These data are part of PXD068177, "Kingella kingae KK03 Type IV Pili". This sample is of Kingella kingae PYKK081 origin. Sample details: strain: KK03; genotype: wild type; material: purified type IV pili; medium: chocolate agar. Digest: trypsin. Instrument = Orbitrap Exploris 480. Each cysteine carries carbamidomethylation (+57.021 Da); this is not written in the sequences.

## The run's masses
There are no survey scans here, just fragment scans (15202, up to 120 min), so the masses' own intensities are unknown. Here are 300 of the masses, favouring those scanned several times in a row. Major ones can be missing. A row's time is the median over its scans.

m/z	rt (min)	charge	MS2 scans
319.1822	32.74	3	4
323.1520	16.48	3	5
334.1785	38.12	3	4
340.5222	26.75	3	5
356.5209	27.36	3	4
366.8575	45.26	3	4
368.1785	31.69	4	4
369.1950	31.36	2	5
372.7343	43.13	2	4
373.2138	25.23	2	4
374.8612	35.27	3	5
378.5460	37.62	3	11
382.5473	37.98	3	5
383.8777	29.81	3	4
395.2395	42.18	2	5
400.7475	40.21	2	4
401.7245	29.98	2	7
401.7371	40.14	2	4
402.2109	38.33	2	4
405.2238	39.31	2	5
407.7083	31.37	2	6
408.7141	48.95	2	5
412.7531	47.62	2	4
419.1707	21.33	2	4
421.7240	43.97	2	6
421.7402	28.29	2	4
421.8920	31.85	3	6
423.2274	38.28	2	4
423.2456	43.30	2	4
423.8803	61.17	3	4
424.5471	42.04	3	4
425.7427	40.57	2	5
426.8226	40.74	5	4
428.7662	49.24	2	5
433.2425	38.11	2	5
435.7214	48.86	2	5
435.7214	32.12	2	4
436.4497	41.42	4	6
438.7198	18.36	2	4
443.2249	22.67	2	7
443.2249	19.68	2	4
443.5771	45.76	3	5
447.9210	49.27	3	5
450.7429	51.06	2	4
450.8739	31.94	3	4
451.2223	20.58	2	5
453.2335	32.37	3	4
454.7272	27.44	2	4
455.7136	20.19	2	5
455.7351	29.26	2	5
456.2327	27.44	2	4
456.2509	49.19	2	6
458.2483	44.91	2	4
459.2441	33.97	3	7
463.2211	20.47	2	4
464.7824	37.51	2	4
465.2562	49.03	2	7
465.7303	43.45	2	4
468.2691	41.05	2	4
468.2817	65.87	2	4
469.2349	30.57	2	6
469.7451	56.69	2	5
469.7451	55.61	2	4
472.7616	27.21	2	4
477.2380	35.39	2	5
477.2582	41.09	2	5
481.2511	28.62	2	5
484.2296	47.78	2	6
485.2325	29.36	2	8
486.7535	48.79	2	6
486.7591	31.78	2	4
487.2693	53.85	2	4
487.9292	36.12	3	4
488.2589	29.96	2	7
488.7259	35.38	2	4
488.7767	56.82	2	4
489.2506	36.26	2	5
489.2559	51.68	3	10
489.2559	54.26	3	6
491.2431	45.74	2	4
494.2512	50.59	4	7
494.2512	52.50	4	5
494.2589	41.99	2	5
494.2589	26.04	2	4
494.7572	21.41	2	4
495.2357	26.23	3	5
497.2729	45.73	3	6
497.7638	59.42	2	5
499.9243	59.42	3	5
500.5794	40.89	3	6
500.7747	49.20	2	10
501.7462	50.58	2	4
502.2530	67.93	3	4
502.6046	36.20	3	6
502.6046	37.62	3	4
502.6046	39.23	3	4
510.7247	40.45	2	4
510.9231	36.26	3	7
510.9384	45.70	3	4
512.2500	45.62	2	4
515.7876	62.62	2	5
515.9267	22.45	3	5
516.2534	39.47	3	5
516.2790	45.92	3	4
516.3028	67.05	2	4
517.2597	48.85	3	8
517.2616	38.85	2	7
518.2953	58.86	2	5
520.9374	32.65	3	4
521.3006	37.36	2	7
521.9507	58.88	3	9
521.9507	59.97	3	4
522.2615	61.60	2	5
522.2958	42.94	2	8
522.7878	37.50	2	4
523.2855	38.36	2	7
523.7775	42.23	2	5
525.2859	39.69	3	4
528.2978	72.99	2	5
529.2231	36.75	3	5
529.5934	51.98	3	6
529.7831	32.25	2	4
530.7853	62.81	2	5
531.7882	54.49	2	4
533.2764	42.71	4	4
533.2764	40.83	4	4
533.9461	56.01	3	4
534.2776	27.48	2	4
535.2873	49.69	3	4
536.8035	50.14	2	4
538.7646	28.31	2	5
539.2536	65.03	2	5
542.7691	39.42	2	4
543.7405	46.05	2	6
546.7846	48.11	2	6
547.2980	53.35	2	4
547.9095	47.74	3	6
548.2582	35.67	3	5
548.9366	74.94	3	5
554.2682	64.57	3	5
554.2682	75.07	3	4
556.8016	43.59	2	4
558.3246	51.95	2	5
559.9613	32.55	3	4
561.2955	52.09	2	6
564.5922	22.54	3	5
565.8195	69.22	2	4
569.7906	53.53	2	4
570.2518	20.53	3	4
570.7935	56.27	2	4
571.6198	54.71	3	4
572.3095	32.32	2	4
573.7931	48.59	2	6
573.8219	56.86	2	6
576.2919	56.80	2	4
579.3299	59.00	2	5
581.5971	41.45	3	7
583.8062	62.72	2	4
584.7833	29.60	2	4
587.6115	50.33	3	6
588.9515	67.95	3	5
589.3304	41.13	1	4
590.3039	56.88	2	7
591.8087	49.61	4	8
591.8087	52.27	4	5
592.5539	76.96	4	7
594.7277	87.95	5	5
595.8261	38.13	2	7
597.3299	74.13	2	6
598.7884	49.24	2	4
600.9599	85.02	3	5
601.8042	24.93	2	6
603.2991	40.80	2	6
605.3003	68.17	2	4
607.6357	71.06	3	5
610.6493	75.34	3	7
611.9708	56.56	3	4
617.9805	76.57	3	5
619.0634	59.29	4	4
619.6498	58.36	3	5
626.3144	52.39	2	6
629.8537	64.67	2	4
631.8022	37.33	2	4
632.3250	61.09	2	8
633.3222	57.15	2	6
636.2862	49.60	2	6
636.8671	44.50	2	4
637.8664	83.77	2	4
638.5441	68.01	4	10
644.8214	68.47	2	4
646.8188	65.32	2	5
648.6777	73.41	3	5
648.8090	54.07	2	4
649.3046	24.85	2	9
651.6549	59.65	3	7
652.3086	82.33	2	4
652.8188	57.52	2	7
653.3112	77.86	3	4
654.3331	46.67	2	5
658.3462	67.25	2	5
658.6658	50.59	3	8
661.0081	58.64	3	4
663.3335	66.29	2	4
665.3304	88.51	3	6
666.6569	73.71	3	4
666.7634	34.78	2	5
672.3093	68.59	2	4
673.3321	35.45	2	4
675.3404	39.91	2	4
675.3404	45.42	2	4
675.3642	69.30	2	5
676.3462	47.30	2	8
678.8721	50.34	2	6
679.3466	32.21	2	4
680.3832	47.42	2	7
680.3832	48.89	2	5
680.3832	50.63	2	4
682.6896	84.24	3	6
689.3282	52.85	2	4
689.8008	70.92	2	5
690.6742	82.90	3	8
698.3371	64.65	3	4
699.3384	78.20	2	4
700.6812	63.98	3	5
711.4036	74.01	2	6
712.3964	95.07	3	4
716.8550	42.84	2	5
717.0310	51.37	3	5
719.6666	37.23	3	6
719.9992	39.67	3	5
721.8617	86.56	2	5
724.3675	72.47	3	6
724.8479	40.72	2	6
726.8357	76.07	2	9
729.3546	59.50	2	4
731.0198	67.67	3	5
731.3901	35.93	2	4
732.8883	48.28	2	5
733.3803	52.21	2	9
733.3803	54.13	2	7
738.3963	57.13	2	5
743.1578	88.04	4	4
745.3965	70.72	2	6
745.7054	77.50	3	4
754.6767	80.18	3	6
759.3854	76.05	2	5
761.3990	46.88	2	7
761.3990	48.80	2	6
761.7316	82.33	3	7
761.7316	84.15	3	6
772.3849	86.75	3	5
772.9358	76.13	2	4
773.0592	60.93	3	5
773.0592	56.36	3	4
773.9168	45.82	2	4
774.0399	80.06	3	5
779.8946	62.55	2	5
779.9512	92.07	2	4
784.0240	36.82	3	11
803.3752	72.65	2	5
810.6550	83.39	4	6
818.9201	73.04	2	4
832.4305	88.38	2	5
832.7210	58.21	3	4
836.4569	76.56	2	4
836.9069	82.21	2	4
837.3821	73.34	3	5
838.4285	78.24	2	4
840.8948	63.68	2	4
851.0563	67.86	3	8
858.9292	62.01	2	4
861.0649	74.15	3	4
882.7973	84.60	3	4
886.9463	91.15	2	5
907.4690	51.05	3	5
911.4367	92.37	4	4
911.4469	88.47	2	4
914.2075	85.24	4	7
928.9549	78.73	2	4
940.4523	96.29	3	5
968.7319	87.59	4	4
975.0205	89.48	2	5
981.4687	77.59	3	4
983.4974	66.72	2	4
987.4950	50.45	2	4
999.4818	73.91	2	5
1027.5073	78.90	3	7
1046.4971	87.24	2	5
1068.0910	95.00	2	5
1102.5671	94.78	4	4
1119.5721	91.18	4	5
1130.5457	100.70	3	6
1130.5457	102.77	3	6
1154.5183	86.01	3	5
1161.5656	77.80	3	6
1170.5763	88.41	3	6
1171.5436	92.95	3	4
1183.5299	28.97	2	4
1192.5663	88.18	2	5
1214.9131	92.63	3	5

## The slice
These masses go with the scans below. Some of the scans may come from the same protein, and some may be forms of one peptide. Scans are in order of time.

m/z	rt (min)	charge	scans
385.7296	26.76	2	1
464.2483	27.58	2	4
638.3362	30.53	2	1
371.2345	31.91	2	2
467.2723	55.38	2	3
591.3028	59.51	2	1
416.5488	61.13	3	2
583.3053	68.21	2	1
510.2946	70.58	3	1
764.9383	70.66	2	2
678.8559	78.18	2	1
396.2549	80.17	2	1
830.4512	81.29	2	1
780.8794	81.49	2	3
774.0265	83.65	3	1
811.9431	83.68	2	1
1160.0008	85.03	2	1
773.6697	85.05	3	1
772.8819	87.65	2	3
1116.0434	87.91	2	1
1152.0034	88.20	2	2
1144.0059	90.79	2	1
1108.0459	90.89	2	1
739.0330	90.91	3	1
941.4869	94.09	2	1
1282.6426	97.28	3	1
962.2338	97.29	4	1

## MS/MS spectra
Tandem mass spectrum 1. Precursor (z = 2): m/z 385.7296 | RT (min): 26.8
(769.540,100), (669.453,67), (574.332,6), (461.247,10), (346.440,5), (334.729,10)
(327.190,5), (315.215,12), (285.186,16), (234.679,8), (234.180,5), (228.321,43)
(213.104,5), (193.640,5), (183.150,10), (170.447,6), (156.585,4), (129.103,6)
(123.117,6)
What it could be:
1. VPLTANR	0.75
Source protein: Polysaccharide export protein Wza (NCTC10529_00054, A0AAX2IZU0), if the peptide is right
Fragment assignments: 461.247 [y(4)+], 574.332 [y(5)+], 327.190 [y(6)-H2O++]

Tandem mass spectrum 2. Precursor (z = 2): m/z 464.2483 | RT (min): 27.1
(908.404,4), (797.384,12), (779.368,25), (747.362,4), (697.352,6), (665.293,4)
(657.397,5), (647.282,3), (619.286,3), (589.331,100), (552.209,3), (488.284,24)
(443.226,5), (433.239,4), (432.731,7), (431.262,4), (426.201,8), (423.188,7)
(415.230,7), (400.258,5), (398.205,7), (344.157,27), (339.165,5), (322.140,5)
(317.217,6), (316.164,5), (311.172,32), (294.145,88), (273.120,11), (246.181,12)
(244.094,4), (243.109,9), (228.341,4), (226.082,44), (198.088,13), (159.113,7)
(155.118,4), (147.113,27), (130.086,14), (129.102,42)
What it could be: none found

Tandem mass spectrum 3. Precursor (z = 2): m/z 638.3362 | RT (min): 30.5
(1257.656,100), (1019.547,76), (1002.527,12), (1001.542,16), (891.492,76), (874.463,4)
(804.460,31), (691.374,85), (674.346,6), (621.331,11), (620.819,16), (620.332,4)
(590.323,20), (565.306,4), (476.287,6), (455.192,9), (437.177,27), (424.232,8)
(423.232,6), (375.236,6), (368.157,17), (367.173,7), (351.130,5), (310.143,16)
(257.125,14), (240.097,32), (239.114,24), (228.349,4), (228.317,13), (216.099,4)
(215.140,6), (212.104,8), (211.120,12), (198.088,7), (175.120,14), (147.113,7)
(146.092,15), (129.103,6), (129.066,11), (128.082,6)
What it could be:
1. QQQSITNTTVR	0.99
Source protein: PilC1 (pilC1, B6SE66)
Fragment assignments: 175.120 [y(1)+], 375.236 [y(3)+], 476.287 [y(4)+], 590.323 [y(5)+], 691.374 [y(6)+], 804.460 [y(7)+], 891.492 [y(8)+], 1019.547 [y(9)+], 257.125 [b(2)+], 674.346 [y(6)-NH3+], 874.463 [y(8)-NH3+], 1001.542 [y(9)-H2O+], 1002.527 [y(9)-NH3+], 565.306 [y(10)-H2O++], 239.114 [b(2)-H2O+], 240.097 [b(2)-NH3+], 367.173 [b(3)-H2O+], 368.157 [b(3)-NH3+], 455.192 [b(4)-NH3+], 198.088 [int(QS-H2O)], 215.140 [int(IT)], 216.099 [int(QS)]

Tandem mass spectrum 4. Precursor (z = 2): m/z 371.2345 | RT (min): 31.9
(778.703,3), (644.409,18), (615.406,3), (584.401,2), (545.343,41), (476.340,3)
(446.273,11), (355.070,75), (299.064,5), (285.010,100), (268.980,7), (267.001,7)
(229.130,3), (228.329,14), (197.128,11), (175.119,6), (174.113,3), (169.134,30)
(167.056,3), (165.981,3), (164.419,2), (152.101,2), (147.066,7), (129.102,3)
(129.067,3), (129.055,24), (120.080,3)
What it could be:
1. PVVTVAR	0.98
Source protein: Large ribosomal subunit protein uL5 (rplE, A0AAX2J1D0)
Fragment assignments: 175.119 [y(1)+], 446.273 [y(4)+], 545.343 [y(5)+], 644.409 [y(6)+], 197.128 [b(2)+], 229.130 [y(2)-NH3+], 169.134 [a(2)+]

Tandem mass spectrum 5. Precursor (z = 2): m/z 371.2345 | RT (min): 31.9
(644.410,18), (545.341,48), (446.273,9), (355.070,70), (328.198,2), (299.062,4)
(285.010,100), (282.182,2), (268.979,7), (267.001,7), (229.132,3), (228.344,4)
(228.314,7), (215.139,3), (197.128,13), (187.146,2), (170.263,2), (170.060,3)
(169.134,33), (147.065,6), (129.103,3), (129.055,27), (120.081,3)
Same precursor as scan 4 and at about the same time. The peaks in common include that scan's b(2)+, y(4)+, y(5)+ and y(6)+.
What it could be:
1. PVVTVAR	0.95
Source protein: Large ribosomal subunit protein uL5 (rplE, A0AAX2J1D0)
Fragment assignments: 446.273 [y(4)+], 545.341 [y(5)+], 644.410 [y(6)+], 197.128 [b(2)+], 229.132 [y(2)-NH3+], 328.198 [y(3)-NH3+], 169.134 [a(2)+]

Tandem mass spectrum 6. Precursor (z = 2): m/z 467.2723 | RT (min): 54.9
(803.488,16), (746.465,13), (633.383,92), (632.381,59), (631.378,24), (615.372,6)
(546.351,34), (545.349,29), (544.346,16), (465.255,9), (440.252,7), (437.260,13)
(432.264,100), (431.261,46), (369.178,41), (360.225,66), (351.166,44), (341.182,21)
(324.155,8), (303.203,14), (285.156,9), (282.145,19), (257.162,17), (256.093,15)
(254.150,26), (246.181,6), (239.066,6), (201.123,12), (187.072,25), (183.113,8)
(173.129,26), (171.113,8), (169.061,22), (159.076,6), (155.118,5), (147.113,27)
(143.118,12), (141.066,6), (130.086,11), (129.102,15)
What it could be: no confident match

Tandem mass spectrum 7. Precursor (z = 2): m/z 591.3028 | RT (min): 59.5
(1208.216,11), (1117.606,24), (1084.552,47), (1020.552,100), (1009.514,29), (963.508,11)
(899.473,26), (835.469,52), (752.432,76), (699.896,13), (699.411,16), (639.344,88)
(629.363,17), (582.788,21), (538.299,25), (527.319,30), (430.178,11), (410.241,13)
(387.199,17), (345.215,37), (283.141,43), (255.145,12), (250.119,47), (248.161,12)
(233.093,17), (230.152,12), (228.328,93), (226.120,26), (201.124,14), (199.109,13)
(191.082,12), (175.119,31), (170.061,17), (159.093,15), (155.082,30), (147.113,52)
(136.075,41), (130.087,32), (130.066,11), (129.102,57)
What it could be:
1. PGQM[+15.9949]LTSYLR	0.99
Source protein: PilC1 (pilC1, B6SE66)
Fragment assignments: 175.119 [y(1)+], 538.299 [y(4)+], 639.344 [y(5)+], 752.432 [y(6)+], 899.473 [y(7)+], 1084.552 [y(9)+], 155.082 [b(2)+], 283.141 [b(3)+], 430.178 [b(4)+], 835.469 [y(7)-CH4SO+], 1009.514 [y(8)-H2O+], 1020.552 [y(9)-CH4SO+], 255.145 [a(3)+], 582.788 [precursor-NH3++], 136.075 [immonium Y]

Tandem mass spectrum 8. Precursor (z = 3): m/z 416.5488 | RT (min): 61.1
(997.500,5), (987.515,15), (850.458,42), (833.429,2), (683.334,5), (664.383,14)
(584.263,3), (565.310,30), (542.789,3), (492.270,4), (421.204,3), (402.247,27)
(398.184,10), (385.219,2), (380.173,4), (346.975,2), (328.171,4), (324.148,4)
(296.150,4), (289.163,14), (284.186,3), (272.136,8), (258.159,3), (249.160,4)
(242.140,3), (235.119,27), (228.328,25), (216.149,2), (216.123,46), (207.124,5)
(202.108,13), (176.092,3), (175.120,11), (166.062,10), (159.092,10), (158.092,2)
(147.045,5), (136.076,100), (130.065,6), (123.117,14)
What it could be:
1. YPHWVYINR	0.99
Source protein: PilC1 (pilC1, B6SE66)
Fragment assignments: 175.120 [y(1)+], 289.163 [y(2)+], 402.247 [y(3)+], 565.310 [y(4)+], 664.383 [y(5)+], 850.458 [y(6)+], 987.515 [y(7)+], 542.789 [y(8)++], 398.184 [b(3)+], 584.263 [b(4)+], 683.334 [b(5)+], 158.092 [y(1)-NH3+], 272.136 [y(2)-NH3+], 385.219 [y(3)-NH3+], 833.429 [y(6)-NH3+], 380.173 [b(3)-H2O+], 207.124 [int(PH-CO)], 235.119 [int(PH)], 296.150 [int(HW-CO)], 324.148 [int(HW)], 136.076 [immonium Y], 159.092 [immonium W]

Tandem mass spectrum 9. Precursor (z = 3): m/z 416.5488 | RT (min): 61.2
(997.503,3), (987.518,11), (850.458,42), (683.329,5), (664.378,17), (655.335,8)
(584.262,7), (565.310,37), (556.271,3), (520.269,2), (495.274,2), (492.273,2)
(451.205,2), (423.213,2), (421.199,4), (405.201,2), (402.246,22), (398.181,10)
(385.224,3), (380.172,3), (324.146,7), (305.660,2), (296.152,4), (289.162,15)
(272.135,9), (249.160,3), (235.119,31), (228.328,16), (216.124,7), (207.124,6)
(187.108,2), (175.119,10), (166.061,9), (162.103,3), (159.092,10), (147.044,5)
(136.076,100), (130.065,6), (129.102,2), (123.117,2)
The same precursor as scan 8 and at about the same time. The peaks in common include that scan's b(5)+, y(1)+, y(2)+, y(3)+, y(4)+, y(5)+, y(6)+ and y(7)+.
What it could be:
1. YPHWVYINR	0.99
Source protein: PilC1 (pilC1, B6SE66)
Fragment assignments: 175.119 [y(1)+], 289.162 [y(2)+], 402.246 [y(3)+], 565.310 [y(4)+], 664.378 [y(5)+], 850.458 [y(6)+], 987.518 [y(7)+], 398.181 [b(3)+], 584.262 [b(4)+], 683.329 [b(5)+], 272.135 [y(2)-NH3+], 385.224 [y(3)-NH3+], 380.172 [b(3)-H2O+], 556.271 [a(4)+], 655.335 [a(5)+], 207.124 [int(PH-CO)], 235.119 [int(PH)], 296.152 [int(HW-CO)], 324.146 [int(HW)], 421.199 [int(PHW)], 423.213 [int(HWV)], 520.269 [int(PHWV)], 136.076 [immonium Y], 159.092 [immonium W]

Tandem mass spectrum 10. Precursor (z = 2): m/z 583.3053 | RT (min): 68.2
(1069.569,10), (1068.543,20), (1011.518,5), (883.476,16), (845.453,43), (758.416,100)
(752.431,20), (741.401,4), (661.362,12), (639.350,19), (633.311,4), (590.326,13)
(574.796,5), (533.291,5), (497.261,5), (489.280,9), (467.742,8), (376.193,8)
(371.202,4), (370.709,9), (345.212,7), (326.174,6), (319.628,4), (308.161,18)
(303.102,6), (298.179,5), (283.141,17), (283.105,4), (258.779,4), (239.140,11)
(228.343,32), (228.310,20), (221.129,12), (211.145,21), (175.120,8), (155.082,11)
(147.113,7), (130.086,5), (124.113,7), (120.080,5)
Relative to scan 7, this peptide measures about 16.00 Da lighter. Shared peaks include scan 7's b(2)+, b(3)+, y(1)+, y(5)+ and y(6)+. Shifted by that mass: that scan's y(7)+ to 883.476, y(9)+ to 1068.543.
What it could be:
1. PGQMLTSYLR	0.99
Source protein: PilC1 (pilC1, B6SE66)
Fragment assignments: 175.120 [y(1)+], 639.350 [y(5)+], 752.431 [y(6)+], 883.476 [y(7)+], 1068.543 [y(9)+], 155.082 [b(2)+], 283.141 [b(3)+], 497.261 [y(8)-H2O++], 574.796 [precursor-NH3++]

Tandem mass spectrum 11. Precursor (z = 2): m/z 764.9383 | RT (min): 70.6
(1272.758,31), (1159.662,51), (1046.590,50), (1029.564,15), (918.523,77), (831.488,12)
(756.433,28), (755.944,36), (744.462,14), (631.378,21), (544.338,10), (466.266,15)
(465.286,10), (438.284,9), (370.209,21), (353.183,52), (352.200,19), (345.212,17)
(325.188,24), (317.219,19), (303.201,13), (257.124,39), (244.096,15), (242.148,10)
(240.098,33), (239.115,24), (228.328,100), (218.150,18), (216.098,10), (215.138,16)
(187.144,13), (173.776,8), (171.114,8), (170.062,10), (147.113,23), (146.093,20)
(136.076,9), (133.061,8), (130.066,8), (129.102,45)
What it could be:
1. QQILQSSLSQVVAK	0.99
Source protein: PilC1 (pilC1, B6SE66)
Fragment assignments: 147.113 [y(1)+], 218.150 [y(2)+], 317.219 [y(3)+], 544.338 [y(5)+], 631.378 [y(6)+], 744.462 [y(7)+], 831.488 [y(8)+], 918.523 [y(9)+], 1046.590 [y(10)+], 1159.662 [y(11)+], 1272.758 [y(12)+], 257.124 [b(2)+], 370.209 [b(3)+], 129.102 [y(1)-H2O+], 1029.564 [y(10)-NH3+], 239.115 [b(2)-H2O+], 240.098 [b(2)-NH3+], 352.200 [b(3)-H2O+], 353.183 [b(3)-NH3+], 465.286 [b(4)-H2O+], 466.266 [b(4)-NH3+], 755.944 [precursor-H2O++], 756.433 [precursor-NH3++], 171.114 [int(VA)], 216.098 [int(QS)], 242.148 [int(QI)]

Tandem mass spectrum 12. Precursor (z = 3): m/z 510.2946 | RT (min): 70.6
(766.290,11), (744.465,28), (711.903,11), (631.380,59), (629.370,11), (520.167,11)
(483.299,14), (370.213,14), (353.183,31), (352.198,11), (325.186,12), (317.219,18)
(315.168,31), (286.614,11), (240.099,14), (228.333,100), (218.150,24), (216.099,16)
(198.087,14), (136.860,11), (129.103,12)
The same neutral mass as scan 11, in a different charge state and at about the same time. Recurring here: scan 11's b(3)+, y(2)+, y(3)+, y(6)+ and y(7)+.
What it could be:
1. QQILQSSLSQVVAK	0.90
Source protein: PilC1 (pilC1, B6SE66)
Fragment assignments: 218.150 [y(2)+], 317.219 [y(3)+], 631.380 [y(6)+], 744.465 [y(7)+], 370.213 [b(3)+], 483.299 [b(4)+], 129.103 [y(1)-H2O+], 240.099 [b(2)-NH3+], 352.198 [b(3)-H2O+], 353.183 [b(3)-NH3+], 198.087 [int(QS-H2O)], 216.099 [int(QS)], 315.168 [int(SQV)]

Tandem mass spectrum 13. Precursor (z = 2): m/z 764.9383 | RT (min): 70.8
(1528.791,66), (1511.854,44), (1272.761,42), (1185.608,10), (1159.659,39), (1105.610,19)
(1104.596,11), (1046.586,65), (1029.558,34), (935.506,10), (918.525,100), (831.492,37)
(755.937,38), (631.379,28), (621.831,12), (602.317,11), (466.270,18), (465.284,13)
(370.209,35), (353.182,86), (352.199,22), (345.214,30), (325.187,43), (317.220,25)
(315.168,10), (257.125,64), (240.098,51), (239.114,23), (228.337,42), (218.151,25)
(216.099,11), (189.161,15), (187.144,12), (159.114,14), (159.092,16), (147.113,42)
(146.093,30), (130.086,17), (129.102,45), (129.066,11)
The same precursor as scan 11 and at about the same time. Recurring here: scan 11's y(2)+, y(3)+, y(6)+, y(8)+, y(9)+, y(10)+, y(11)+ and y(12)+.
What it could be:
1. QQILQSSLSQVVAK	0.99
Source protein: PilC1 (pilC1, B6SE66)
Fragment assignments: 147.113 [y(1)+], 218.151 [y(2)+], 317.220 [y(3)+], 631.379 [y(6)+], 831.492 [y(8)+], 918.525 [y(9)+], 1046.586 [y(10)+], 1159.659 [y(11)+], 1272.761 [y(12)+], 257.125 [b(2)+], 370.209 [b(3)+], 129.102 [y(1)-H2O+], 130.086 [y(1)-NH3+], 1029.558 [y(10)-NH3+], 239.114 [b(2)-H2O+], 240.098 [b(2)-NH3+], 352.199 [b(3)-H2O+], 353.182 [b(3)-NH3+], 465.284 [b(4)-H2O+], 466.270 [b(4)-NH3+], 755.937 [precursor-H2O++], 216.099 [int(QS)], 315.168 [int(SQV)]

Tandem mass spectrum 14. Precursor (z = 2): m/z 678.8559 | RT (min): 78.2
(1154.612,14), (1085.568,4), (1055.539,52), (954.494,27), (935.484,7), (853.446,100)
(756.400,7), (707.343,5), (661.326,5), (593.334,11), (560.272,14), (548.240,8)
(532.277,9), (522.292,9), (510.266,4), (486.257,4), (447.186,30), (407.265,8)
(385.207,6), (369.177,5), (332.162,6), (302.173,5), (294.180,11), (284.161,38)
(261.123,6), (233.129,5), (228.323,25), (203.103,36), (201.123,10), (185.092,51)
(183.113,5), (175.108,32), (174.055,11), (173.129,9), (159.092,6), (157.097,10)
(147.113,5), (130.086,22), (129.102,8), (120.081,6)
What it could be:
1. TTVTTPYADIFK	0.99
Source protein: PilC1 (pilC1, B6SE66)
Fragment assignments: 147.113 [y(1)+], 294.180 [y(2)+], 407.265 [y(3)+], 522.292 [y(4)+], 593.334 [y(5)+], 756.400 [y(6)+], 853.446 [y(7)+], 954.494 [y(8)+], 1055.539 [y(9)+], 1154.612 [y(10)+], 203.103 [b(2)+], 302.173 [b(3)+], 129.102 [y(1)-H2O+], 130.086 [y(1)-NH3+], 185.092 [b(2)-H2O+], 284.161 [b(3)-H2O+], 385.207 [b(4)-H2O+], 486.257 [b(5)-H2O+], 175.108 [a(2)+], 173.129 [int(TV-CO)], 183.113 [int(TV-H2O)], 201.123 [int(TV)], 233.129 [int(PY-CO)], 261.123 [int(PY)], 332.162 [int(PYA)], 447.186 [int(PYAD)], 560.272 [int(PYADI)], 707.343 [int(PYADIF)], 120.081 [immonium F]

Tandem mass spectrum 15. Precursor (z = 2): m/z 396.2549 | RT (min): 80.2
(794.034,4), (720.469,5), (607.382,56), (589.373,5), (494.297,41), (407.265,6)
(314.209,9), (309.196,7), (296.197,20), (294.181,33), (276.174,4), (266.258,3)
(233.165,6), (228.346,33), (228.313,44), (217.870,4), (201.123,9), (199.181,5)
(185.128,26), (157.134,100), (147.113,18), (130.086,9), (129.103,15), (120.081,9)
What it could be:
1. ALLSLFK	0.99
Source protein: Large ribosomal subunit protein uL5 (rplE, A0AAX2J1D0)
Fragment assignments: 147.113 [y(1)+], 294.181 [y(2)+], 407.265 [y(3)+], 494.297 [y(4)+], 607.382 [y(5)+], 720.469 [y(6)+], 185.128 [b(2)+], 129.103 [y(1)-H2O+], 130.086 [y(1)-NH3+], 589.373 [y(5)-H2O+], 157.134 [a(2)+], 201.123 [int(LS)], 296.197 [int(LLS-H2O)], 314.209 [int(LLS)], 120.081 [immonium F]

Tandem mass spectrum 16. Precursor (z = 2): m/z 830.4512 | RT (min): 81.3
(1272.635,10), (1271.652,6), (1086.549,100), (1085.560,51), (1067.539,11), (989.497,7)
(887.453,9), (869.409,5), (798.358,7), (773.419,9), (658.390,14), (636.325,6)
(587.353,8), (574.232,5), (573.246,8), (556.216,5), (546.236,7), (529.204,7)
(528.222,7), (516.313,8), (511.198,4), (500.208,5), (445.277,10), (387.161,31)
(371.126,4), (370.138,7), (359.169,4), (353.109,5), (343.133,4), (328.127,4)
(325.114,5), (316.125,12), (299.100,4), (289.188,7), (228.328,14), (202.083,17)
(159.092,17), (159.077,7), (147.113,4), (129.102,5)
What it could be:
1. DIIYVANAPVSELQK	0.60
Source protein: Polysaccharide export protein Wza (NCTC10529_00054, A0AAX2IZU0), if the peptide is right
Fragment assignments: 147.113 [y(1)+], 1272.635 [b(12)+], 129.102 [y(1)-H2O+]

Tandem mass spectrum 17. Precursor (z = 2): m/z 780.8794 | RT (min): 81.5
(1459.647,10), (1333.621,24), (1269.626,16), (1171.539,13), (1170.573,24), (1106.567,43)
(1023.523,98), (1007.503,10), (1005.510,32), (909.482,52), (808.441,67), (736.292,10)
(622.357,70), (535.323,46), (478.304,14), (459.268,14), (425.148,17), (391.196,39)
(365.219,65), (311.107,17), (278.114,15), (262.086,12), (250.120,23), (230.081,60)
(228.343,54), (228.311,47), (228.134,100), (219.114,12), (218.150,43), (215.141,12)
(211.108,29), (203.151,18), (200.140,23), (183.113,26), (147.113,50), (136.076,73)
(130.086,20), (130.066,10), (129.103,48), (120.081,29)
What it could be:
1. INYM[+15.9949]NTWSGIFAK	0.99
Source protein: PilC1 (pilC1, B6SE66)
Fragment assignments: 147.113 [y(1)+], 218.150 [y(2)+], 365.219 [y(3)+], 478.304 [y(4)+], 535.323 [y(5)+], 622.357 [y(6)+], 808.441 [y(7)+], 909.482 [y(8)+], 1023.523 [y(9)+], 1170.573 [y(10)+], 1333.621 [y(11)+], 228.134 [b(2)+], 391.196 [b(3)+], 129.103 [y(1)-H2O+], 130.086 [y(1)-NH3+], 1005.510 [y(9)-H2O+], 1106.567 [y(10)-CH4SO+], 1269.626 [y(11)-CH4SO+], 211.108 [b(2)-NH3+], 736.292 [b(6)-NH3+], 200.140 [a(2)+], 219.114 [int(FA)], 250.120 [int(NY-CO)], 262.086 [int(M[+15.9949]N)], 278.114 [int(NY)], 311.107 [int(YM[+15.9949])], 425.148 [int(NYM[+15.9949])], 120.081 [immonium F], 136.076 [immonium Y]

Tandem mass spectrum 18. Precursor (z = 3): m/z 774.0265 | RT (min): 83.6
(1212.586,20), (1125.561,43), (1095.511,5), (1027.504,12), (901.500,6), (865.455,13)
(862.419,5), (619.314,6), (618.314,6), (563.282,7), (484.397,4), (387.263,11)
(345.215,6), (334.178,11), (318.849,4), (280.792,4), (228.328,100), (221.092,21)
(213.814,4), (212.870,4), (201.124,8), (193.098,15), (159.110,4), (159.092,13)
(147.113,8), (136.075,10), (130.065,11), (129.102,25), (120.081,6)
What it could be:
1. SMQDVVEDYKSKYEDEINK	0.60
Fragment assignments: 147.113 [y(1)+], 618.314 [y(5)+], 1125.561 [y(9)+], 563.282 [y(9)++], 129.102 [y(1)-H2O+], 136.075 [immonium Y]

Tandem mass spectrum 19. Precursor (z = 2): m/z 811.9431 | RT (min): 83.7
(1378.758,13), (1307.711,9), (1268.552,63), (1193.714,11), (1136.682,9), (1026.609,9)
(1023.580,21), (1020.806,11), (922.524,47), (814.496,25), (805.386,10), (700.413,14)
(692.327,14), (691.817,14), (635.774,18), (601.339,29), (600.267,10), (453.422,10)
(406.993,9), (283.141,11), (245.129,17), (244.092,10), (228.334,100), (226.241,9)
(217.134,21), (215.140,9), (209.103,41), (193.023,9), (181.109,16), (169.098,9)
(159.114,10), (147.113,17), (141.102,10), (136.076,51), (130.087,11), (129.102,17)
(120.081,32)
What it could be:
1. FPANGLTPTITSYIK	0.90
Source protein: PilC1 (pilC1, B6SE66)
Fragment assignments: 147.113 [y(1)+], 922.524 [y(8)+], 1023.580 [y(9)+], 1307.711 [y(12)+], 1378.758 [y(13)+], 245.129 [b(2)+], 129.102 [y(1)-H2O+], 130.087 [y(1)-NH3+], 217.134 [a(2)+], 283.141 [int(PAN)], 120.081 [immonium F], 136.076 [immonium Y]
Likely also present: HAPNYDHAYQAIVQAGYEQGNVLVGVAAQR/4 at m/z 810.65, with 209.103 [b(2)+], 601.339 [y(6)+], 700.413 [y(7)+], 1026.609 [y(10)+], 1268.552 [b(11)+]

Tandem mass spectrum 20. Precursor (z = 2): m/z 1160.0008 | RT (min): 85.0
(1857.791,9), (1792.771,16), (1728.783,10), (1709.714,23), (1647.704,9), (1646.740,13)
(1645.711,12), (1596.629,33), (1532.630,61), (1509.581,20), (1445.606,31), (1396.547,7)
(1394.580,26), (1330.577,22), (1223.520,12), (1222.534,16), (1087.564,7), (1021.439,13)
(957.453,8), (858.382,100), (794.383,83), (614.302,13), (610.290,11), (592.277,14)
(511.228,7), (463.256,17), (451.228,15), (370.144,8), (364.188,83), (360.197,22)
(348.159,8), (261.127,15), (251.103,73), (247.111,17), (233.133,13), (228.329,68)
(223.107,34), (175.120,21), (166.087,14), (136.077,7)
What it could be:
1. SYLVM[+15.9949]LSDGDSNYPM[+15.9949]YFER	0.99
Source protein: PilC1 (pilC1, B6SE66)
Fragment assignments: 175.120 [y(1)+], 451.228 [y(3)+], 614.302 [y(4)+], 858.382 [y(6)+], 1021.439 [y(7)+], 1222.534 [y(9)+], 1394.580 [y(11)+], 1509.581 [y(12)+], 1596.629 [y(13)+], 1709.714 [y(14)+], 251.103 [b(2)+], 364.188 [b(3)+], 463.256 [b(4)+], 610.290 [b(5)+], 794.383 [y(6)-CH4SO+], 957.453 [y(7)-CH4SO+], 1330.577 [y(11)-CH4SO+], 1445.606 [y(12)-CH4SO+], 1532.630 [y(13)-CH4SO+], 1645.711 [y(14)-CH4SO+], 592.277 [b(5)-H2O+], 223.107 [a(2)+], 233.133 [int(M[+15.9949]L-CO)], 247.111 [int(VM[+15.9949])], 261.127 [int(M[+15.9949]L)], 348.159 [int(M[+15.9949]LS)], 360.197 [int(LVM[+15.9949])], 136.077 [immonium Y]

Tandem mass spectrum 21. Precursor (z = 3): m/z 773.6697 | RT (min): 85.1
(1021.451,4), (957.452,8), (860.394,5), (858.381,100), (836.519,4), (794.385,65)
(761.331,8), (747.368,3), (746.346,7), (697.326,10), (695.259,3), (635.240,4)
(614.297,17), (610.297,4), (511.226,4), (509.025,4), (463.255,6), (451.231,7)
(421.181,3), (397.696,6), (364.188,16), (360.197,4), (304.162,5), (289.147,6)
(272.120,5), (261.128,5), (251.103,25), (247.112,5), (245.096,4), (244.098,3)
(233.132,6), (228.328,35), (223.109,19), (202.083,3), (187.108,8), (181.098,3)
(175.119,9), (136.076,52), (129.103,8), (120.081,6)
Same neutral mass as scan 20, in a different charge state and at about the same time. The peaks in common include that scan's b(3)+, b(4)+, b(5)+, y(1)+, y(3)+, y(4)+, y(6)+ and y(7)+.
What it could be:
1. SYLVM[+15.9949]LSDGDSNYPM[+15.9949]YFER	0.99
Source protein: PilC1 (pilC1, B6SE66)
Fragment assignments: 175.119 [y(1)+], 304.162 [y(2)+], 451.231 [y(3)+], 614.297 [y(4)+], 761.331 [y(5)+], 858.381 [y(6)+], 1021.451 [y(7)+], 511.226 [y(7)++], 251.103 [b(2)+], 364.188 [b(3)+], 463.255 [b(4)+], 610.297 [b(5)+], 794.385 [y(6)-CH4SO+], 421.181 [y(6)-NH3++], 957.452 [y(7)-CH4SO+], 223.109 [a(2)+], 202.083 [int(SN)], 233.132 [int(M[+15.9949]L-CO)], 245.096 [int(PM[+15.9949])], 247.112 [int(VM[+15.9949])], 261.128 [int(M[+15.9949]L)], 360.197 [int(LVM[+15.9949])], 120.081 [immonium F], 136.076 [immonium Y]

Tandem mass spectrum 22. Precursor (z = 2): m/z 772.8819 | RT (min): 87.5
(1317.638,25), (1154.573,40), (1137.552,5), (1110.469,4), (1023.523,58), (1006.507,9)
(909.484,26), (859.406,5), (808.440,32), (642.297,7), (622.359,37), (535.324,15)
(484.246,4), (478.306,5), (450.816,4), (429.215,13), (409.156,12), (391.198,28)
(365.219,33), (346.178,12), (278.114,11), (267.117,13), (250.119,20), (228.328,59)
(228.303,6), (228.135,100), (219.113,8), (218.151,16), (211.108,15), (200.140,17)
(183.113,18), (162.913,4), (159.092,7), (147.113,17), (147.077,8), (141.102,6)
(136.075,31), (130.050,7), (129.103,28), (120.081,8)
Relative to scan 17, the neutral mass is about 16.00 Da lighter. The peaks in common include that scan's y(2)+, y(3)+, y(4)+, y(5)+, y(6)+, y(7)+, y(8)+ and y(9)+. Shifted by that mass: that scan's y(10)+ to 1154.573, y(11)+ to 1317.638.
What it could be:
1. INYMNTWSGIFAK	0.99
Source protein: PilC1 (pilC1, B6SE66)
Fragment assignments: 147.113 [y(1)+], 218.151 [y(2)+], 365.219 [y(3)+], 478.306 [y(4)+], 535.324 [y(5)+], 622.359 [y(6)+], 808.440 [y(7)+], 909.484 [y(8)+], 1023.523 [y(9)+], 1154.573 [y(10)+], 1317.638 [y(11)+], 228.135 [b(2)+], 391.198 [b(3)+], 129.103 [y(1)-H2O+], 1006.507 [y(9)-NH3+], 1137.552 [y(10)-NH3+], 211.108 [b(2)-NH3+], 200.140 [a(2)+], 219.113 [int(FA)], 250.119 [int(NY-CO)], 278.114 [int(NY)], 409.156 [int(NYM)], 120.081 [immonium F], 136.075 [immonium Y], 159.092 [immonium W]

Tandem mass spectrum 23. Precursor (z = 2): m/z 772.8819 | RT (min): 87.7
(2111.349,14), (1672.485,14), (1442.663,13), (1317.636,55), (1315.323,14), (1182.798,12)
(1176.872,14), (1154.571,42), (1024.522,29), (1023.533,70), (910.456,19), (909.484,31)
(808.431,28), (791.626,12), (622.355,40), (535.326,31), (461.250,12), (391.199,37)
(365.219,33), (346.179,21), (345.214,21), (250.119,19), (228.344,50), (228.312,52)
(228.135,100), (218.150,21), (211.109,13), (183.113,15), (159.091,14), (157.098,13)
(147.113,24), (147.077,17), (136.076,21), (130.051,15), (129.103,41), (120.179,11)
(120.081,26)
The same precursor as scan 22 and at about the same time. Recurring here: scan 22's y(3)+, y(5)+, y(6)+, y(7)+, y(8)+, y(9)+, y(10)+ and y(11)+.
What it could be:
1. INYMNTWSGIFAK	0.99
Source protein: PilC1 (pilC1, B6SE66)
Fragment assignments: 147.113 [y(1)+], 218.150 [y(2)+], 365.219 [y(3)+], 535.326 [y(5)+], 622.355 [y(6)+], 808.431 [y(7)+], 909.484 [y(8)+], 1023.533 [y(9)+], 1154.571 [y(10)+], 1317.636 [y(11)+], 228.135 [b(2)+], 391.199 [b(3)+], 129.103 [y(1)-H2O+], 211.109 [b(2)-NH3+], 120.081 [immonium F], 136.076 [immonium Y], 159.091 [immonium W]

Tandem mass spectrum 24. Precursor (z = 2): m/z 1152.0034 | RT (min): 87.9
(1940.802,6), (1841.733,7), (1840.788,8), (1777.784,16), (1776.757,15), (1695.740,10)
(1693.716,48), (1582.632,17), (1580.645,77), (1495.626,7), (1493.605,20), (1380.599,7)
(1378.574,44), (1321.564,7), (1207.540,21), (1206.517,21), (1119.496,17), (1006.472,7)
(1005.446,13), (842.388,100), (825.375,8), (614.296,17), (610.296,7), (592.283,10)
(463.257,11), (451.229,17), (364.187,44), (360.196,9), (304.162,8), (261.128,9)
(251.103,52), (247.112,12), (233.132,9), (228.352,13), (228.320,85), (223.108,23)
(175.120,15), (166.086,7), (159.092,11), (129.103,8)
Relative to scan 20, the neutral mass is about 15.99 Da lighter. The peaks in common include scan 20's b(2)+, b(3)+, b(4)+, b(5)+, y(1)+, y(3)+ and y(4)+. Shifted by that mass: that scan's y(6)+ to 842.388, y(7)+ to 1005.446, y(9)+ to 1206.517, y(11)+ to 1378.574, y(12)+ to 1493.605.
What it could be:
1. SYLVM[+15.9949]LSDGDSNYPMYFER	0.99
Source protein: PilC1 (pilC1, B6SE66)
Fragment assignments: 175.120 [y(1)+], 304.162 [y(2)+], 451.229 [y(3)+], 614.296 [y(4)+], 842.388 [y(6)+], 1005.446 [y(7)+], 1119.496 [y(8)+], 1206.517 [y(9)+], 1321.564 [y(10)+], 1378.574 [y(11)+], 1493.605 [y(12)+], 1580.645 [y(13)+], 1693.716 [y(14)+], 251.103 [b(2)+], 364.187 [b(3)+], 463.257 [b(4)+], 610.296 [b(5)+], 1776.757 [y(15)-CH4SO+], 592.283 [b(5)-H2O+], 223.108 [a(2)+], 233.132 [int(M[+15.9949]L-CO)], 247.112 [int(VM[+15.9949])], 261.128 [int(M[+15.9949]L)], 360.196 [int(LVM[+15.9949])]

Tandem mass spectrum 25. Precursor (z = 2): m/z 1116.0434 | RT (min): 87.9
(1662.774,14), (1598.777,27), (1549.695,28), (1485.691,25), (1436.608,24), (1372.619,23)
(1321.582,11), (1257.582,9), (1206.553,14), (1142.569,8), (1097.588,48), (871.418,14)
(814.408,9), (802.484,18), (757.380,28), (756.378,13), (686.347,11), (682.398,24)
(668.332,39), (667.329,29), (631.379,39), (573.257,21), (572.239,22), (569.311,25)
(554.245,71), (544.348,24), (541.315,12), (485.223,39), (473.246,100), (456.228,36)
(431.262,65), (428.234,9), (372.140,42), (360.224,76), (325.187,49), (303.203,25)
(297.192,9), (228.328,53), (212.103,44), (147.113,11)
What it could be:
1. PNIMLLLDDSGSM[+15.9949]GAQVPGSGR	0.90
Source protein: PilC1 (pilC1, B6SE66)
Fragment assignments: 473.246 [y(5)+], 1206.553 [y(13)+], 1321.582 [y(14)+], 1436.608 [y(15)+], 1549.695 [y(16)+], 1662.774 [y(17)+], 212.103 [b(2)+], 325.187 [b(3)+], 456.228 [b(4)+], 569.311 [b(5)+], 682.398 [b(6)+], 1257.582 [y(14)-CH4SO+], 1485.691 [y(16)-CH4SO+], 1598.777 [y(17)-CH4SO+], 297.192 [a(3)+], 428.234 [a(4)+], 541.315 [a(5)+]

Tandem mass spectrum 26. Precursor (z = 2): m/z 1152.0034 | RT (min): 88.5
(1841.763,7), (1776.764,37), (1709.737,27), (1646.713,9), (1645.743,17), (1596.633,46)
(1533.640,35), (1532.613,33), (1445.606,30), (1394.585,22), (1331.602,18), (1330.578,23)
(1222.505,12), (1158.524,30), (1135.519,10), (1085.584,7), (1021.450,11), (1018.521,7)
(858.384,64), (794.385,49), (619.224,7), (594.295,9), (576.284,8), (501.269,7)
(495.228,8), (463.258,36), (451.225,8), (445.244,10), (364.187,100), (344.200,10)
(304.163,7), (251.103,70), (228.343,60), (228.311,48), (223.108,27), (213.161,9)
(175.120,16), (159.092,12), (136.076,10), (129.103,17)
The same precursor as scan 24. A modification may sit on another residue here, which would move the fragments between the two sites. The peaks in common include that scan's b(2)+, b(3)+, b(4)+, y(1)+, y(2)+ and y(3)+.
What it could be:
1. SYLVMLSDGDSNYPM[+15.9949]YFER	0.99
Source protein: PilC1 (pilC1, B6SE66)
Fragment assignments: 175.120 [y(1)+], 304.163 [y(2)+], 451.225 [y(3)+], 858.384 [y(6)+], 1021.450 [y(7)+], 1222.505 [y(9)+], 1394.585 [y(11)+], 1596.633 [y(13)+], 1709.737 [y(14)+], 251.103 [b(2)+], 364.187 [b(3)+], 463.258 [b(4)+], 594.295 [b(5)+], 1445.606 [b(13)+], 794.385 [y(6)-CH4SO+], 1158.524 [y(9)-CH4SO+], 1330.578 [y(11)-CH4SO+], 1776.764 [y(15)-CH4SO+], 445.244 [b(4)-H2O+], 576.284 [b(5)-H2O+], 223.108 [a(2)+], 213.161 [int(LV)], 344.200 [int(LVM)], 136.076 [immonium Y]

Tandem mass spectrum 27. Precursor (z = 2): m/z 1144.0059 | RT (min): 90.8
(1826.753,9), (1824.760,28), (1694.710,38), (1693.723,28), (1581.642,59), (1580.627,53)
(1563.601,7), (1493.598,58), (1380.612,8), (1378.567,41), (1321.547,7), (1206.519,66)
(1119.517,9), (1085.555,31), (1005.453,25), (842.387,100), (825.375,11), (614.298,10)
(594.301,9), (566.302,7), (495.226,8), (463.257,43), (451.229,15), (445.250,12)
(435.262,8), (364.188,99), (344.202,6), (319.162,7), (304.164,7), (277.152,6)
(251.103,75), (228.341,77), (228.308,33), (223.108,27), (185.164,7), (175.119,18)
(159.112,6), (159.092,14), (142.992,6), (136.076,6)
Relative to scan 24, the neutral mass is about 15.99 Da lighter. The peaks in common include scan 24's y(6)+, y(7)+, y(9)+, y(10)+, y(11)+, y(12)+, y(13)+ and y(14)+. Moved by the same mass: scan 24's b(5)+ to 594.301.
What it could be:
1. SYLVMLSDGDSNYPMYFER	0.99
Source protein: PilC1 (pilC1, B6SE66)
Fragment assignments: 175.119 [y(1)+], 304.164 [y(2)+], 451.229 [y(3)+], 614.298 [y(4)+], 842.387 [y(6)+], 1005.453 [y(7)+], 1206.519 [y(9)+], 1321.547 [y(10)+], 1378.567 [y(11)+], 1493.598 [y(12)+], 1580.627 [y(13)+], 1693.723 [y(14)+], 1824.760 [y(15)+], 251.103 [b(2)+], 364.188 [b(3)+], 463.257 [b(4)+], 594.301 [b(5)+], 825.375 [y(6)-NH3+], 1563.601 [y(13)-NH3+], 445.250 [b(4)-H2O+], 223.108 [a(2)+], 435.262 [a(4)+], 566.302 [a(5)+], 344.202 [int(LVM)], 136.076 [immonium Y], 1581.642 [y(13)+ 13C]

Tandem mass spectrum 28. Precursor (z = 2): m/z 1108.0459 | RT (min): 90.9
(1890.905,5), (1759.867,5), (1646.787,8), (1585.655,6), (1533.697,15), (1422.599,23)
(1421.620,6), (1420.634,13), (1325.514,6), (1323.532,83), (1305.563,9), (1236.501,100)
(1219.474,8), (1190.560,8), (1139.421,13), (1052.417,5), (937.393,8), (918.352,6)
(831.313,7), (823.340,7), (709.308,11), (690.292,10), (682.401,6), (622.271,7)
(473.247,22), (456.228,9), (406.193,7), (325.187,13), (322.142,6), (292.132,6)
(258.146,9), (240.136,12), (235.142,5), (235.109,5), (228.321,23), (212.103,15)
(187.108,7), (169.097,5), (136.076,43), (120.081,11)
Relative to scan 25, the neutral mass is about 15.99 Da lighter. The peaks in common include that scan's b(2)+, b(3)+, b(4)+, b(6)+ and y(5)+. Moved by the same mass: scan 25's y(13)+ to 1190.560, y(16)+ to 1533.697, y(17)+ to 1646.787.
What it could be:
1. PNIMLLLDDSGSMGAQVPGSGR	0.90
Source protein: PilC1 (pilC1, B6SE66)
Fragment assignments: 473.247 [y(5)+], 1190.560 [y(13)+], 1533.697 [y(16)+], 1646.787 [y(17)+], 1759.867 [y(18)+], 1890.905 [y(19)+], 212.103 [b(2)+], 325.187 [b(3)+], 456.228 [b(4)+], 682.401 [b(6)+]

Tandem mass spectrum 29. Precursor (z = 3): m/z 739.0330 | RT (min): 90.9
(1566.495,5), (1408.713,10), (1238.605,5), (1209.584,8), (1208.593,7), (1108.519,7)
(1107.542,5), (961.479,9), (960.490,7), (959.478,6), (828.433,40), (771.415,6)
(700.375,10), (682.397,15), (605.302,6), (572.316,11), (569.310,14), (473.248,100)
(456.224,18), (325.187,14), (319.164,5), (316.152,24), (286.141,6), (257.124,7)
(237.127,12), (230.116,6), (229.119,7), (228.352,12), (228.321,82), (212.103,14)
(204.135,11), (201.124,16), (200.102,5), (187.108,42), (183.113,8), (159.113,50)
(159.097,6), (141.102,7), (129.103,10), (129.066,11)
The same neutral mass as scan 28, in a different charge state and at about the same time. Shared peaks include scan 28's b(2)+, b(3)+, b(4)+, b(6)+ and y(5)+.
What it could be:
1. PNIMLLLDDSGSMGAQVPGSGR	0.99
Source protein: PilC1 (pilC1, B6SE66)
Fragment assignments: 473.248 [y(5)+], 237.127 [y(5)++], 572.316 [y(6)+], 700.375 [y(7)+], 771.415 [y(8)+], 828.433 [y(9)+], 959.478 [y(10)+], 212.103 [b(2)+], 325.187 [b(3)+], 456.224 [b(4)+], 569.310 [b(5)+], 682.397 [b(6)+], 1238.605 [b(12)-H2O+], 129.066 [int(GA)], 200.102 [int(AQ)], 201.124 [int(LD-CO)], 229.119 [int(LD)], 257.124 [int(GAQ)], 960.490 [y(10)+ 13C]

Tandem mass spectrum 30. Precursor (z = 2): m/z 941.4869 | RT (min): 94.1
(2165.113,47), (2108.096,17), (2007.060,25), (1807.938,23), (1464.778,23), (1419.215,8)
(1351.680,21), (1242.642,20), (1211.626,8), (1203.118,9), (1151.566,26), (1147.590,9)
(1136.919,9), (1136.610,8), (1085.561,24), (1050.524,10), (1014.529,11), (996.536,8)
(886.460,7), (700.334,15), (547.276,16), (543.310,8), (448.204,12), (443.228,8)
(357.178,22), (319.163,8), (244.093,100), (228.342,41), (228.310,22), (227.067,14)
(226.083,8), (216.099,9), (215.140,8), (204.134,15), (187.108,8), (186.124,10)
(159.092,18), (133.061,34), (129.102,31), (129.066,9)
What it could be: unidentified

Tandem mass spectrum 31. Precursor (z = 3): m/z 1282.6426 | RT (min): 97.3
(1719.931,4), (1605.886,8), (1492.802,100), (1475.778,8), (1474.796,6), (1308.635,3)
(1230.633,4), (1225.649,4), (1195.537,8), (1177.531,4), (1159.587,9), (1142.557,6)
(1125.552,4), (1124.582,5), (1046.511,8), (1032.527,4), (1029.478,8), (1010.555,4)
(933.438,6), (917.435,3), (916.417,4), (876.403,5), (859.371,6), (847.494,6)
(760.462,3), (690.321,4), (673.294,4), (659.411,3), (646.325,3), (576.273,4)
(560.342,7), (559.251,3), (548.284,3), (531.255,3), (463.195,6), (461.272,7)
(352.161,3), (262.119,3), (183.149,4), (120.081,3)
What it could be:
1. YGNQINWGLIAFNDQSSAFNLPLGTNYSTVVNSIK	0.99
Source protein: PilC1 (pilC1, B6SE66)
Fragment assignments: 461.272 [y(4)+], 560.342 [y(5)+], 659.411 [y(6)+], 760.462 [y(7)+], 847.494 [y(8)+], 1010.555 [y(9)+], 1124.582 [y(10)+], 1225.649 [y(11)+], 1492.802 [y(14)+], 1605.886 [y(15)+], 1719.931 [y(16)+], 1308.635 [y(24)++], 463.195 [b(4)+], 576.273 [b(5)+], 690.321 [b(6)+], 876.403 [b(7)+], 933.438 [b(8)+], 1046.511 [b(9)+], 1159.587 [b(10)+], 1230.633 [b(11)+], 1474.796 [y(14)-H2O+], 1475.778 [y(14)-NH3+], 559.251 [b(5)-NH3+], 673.294 [b(6)-NH3+], 859.371 [b(7)-NH3+], 1029.478 [b(9)-NH3+], 1142.557 [b(10)-NH3+], 548.284 [a(5)+], 262.119 [int(FN)], 646.325 [int(PLGTNY)], 120.081 [immonium F]

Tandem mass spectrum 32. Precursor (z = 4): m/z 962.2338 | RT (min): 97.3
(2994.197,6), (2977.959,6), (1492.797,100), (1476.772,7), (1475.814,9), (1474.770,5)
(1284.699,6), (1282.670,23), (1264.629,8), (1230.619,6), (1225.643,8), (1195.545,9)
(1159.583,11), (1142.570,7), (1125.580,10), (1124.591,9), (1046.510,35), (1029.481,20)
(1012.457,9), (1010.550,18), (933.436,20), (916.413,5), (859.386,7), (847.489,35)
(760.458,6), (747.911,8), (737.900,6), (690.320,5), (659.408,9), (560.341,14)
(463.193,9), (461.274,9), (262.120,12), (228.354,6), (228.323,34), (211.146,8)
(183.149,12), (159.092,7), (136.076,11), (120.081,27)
The same neutral mass as scan 31, at another charge and at about the same time. The peaks in common include scan 31's y(5)+, y(6)+, y(7)+, y(8)+, y(9)+, y(10)+, y(11)+ and y(14)+.
What it could be:
1. YGNQINWGLIAFNDQSSAFNLPLGTNYSTVVNSIK	0.90
Source protein: PilC1 (pilC1, B6SE66)
Fragment assignments: 461.274 [y(4)+], 560.341 [y(5)+], 659.408 [y(6)+], 760.458 [y(7)+], 847.489 [y(8)+], 1010.550 [y(9)+], 1124.591 [y(10)+], 1225.643 [y(11)+], 1282.670 [y(12)+], 1492.797 [y(14)+], 463.193 [b(4)+], 690.320 [b(6)+], 1046.510 [b(9)+], 1159.583 [b(10)+], 1230.619 [b(11)+], 1474.770 [y(14)-H2O+], 737.900 [y(14)-H2O++], 1476.772 [y(28)-H2O++], 859.386 [b(7)-NH3+], 1029.481 [b(9)-NH3+], 1142.570 [b(10)-NH3+], 183.149 [int(LP-CO)], 211.146 [int(LP)], 262.120 [int(FN)], 120.081 [immonium F], 136.076 [immonium Y], 159.092 [immonium W]

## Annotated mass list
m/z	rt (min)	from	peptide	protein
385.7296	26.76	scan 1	VPLTANR (uncertain)	Polysaccharide export protein Wza (A0AAX2IZU0), if the peptide is right
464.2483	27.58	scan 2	not assigned	-
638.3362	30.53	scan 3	QQQSITNTTVR	pilC1
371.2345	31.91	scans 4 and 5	PVVTVAR	rplE
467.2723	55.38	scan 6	not assigned	-
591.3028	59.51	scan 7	PGQM[+15.9949]LTSYLR	pilC1
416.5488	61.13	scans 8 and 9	YPHWVYINR	pilC1
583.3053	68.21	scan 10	PGQMLTSYLR	pilC1
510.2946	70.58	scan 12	QQILQSSLSQVVAK	pilC1
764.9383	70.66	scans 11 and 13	QQILQSSLSQVVAK	pilC1
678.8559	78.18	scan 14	TTVTTPYADIFK	pilC1
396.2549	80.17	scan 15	ALLSLFK	rplE
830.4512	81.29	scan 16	DIIYVANAPVSELQK (uncertain)	Polysaccharide export protein Wza (A0AAX2IZU0), if the peptide is right
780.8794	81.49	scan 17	INYM[+15.9949]NTWSGIFAK	pilC1
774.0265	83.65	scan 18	SMQDVVEDYKSKYEDEINK (uncertain)	-
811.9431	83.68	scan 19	FPANGLTPTITSYIK	pilC1
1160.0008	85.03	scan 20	SYLVM[+15.9949]LSDGDSNYPM[+15.9949]YFER	pilC1
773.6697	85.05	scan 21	SYLVM[+15.9949]LSDGDSNYPM[+15.9949]YFER	pilC1
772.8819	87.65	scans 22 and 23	INYMNTWSGIFAK	pilC1
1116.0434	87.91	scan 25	PNIMLLLDDSGSM[+15.9949]GAQVPGSGR	pilC1
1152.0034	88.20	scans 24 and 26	SYLVM[+15.9949]LSDGDSNYPMYFER	pilC1
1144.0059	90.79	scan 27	SYLVMLSDGDSNYPMYFER	pilC1
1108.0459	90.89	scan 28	PNIMLLLDDSGSMGAQVPGSGR	pilC1
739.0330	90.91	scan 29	PNIMLLLDDSGSMGAQVPGSGR	pilC1
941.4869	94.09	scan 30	not assigned	-
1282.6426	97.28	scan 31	YGNQINWGLIAFNDQSSAFNLPLGTNYSTVVNSIK	pilC1
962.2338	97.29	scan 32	YGNQINWGLIAFNDQSSAFNLPLGTNYSTVVNSIK	pilC1

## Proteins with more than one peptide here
- Scans 3, 7, 8, 9, 10, 11, 12, 13, 14, 17, 19, 20, 21, 22, 23, 24, 25, 26, 27, 28, 29, 31 and 32: 10 peptides of PilC1 (pilC1, B6SE66). These scans cover residues 54-76, 83-104, 107-155, 157-171, 187-205, 213-231 and 304-316 of its 1362 residues.
- Scans 4, 5 and 15: 2 peptides of Large ribosomal subunit protein uL5 (rplE, A0AAX2J1D0). These scans cover residues 65-71 and 168-174 of its 179 residues.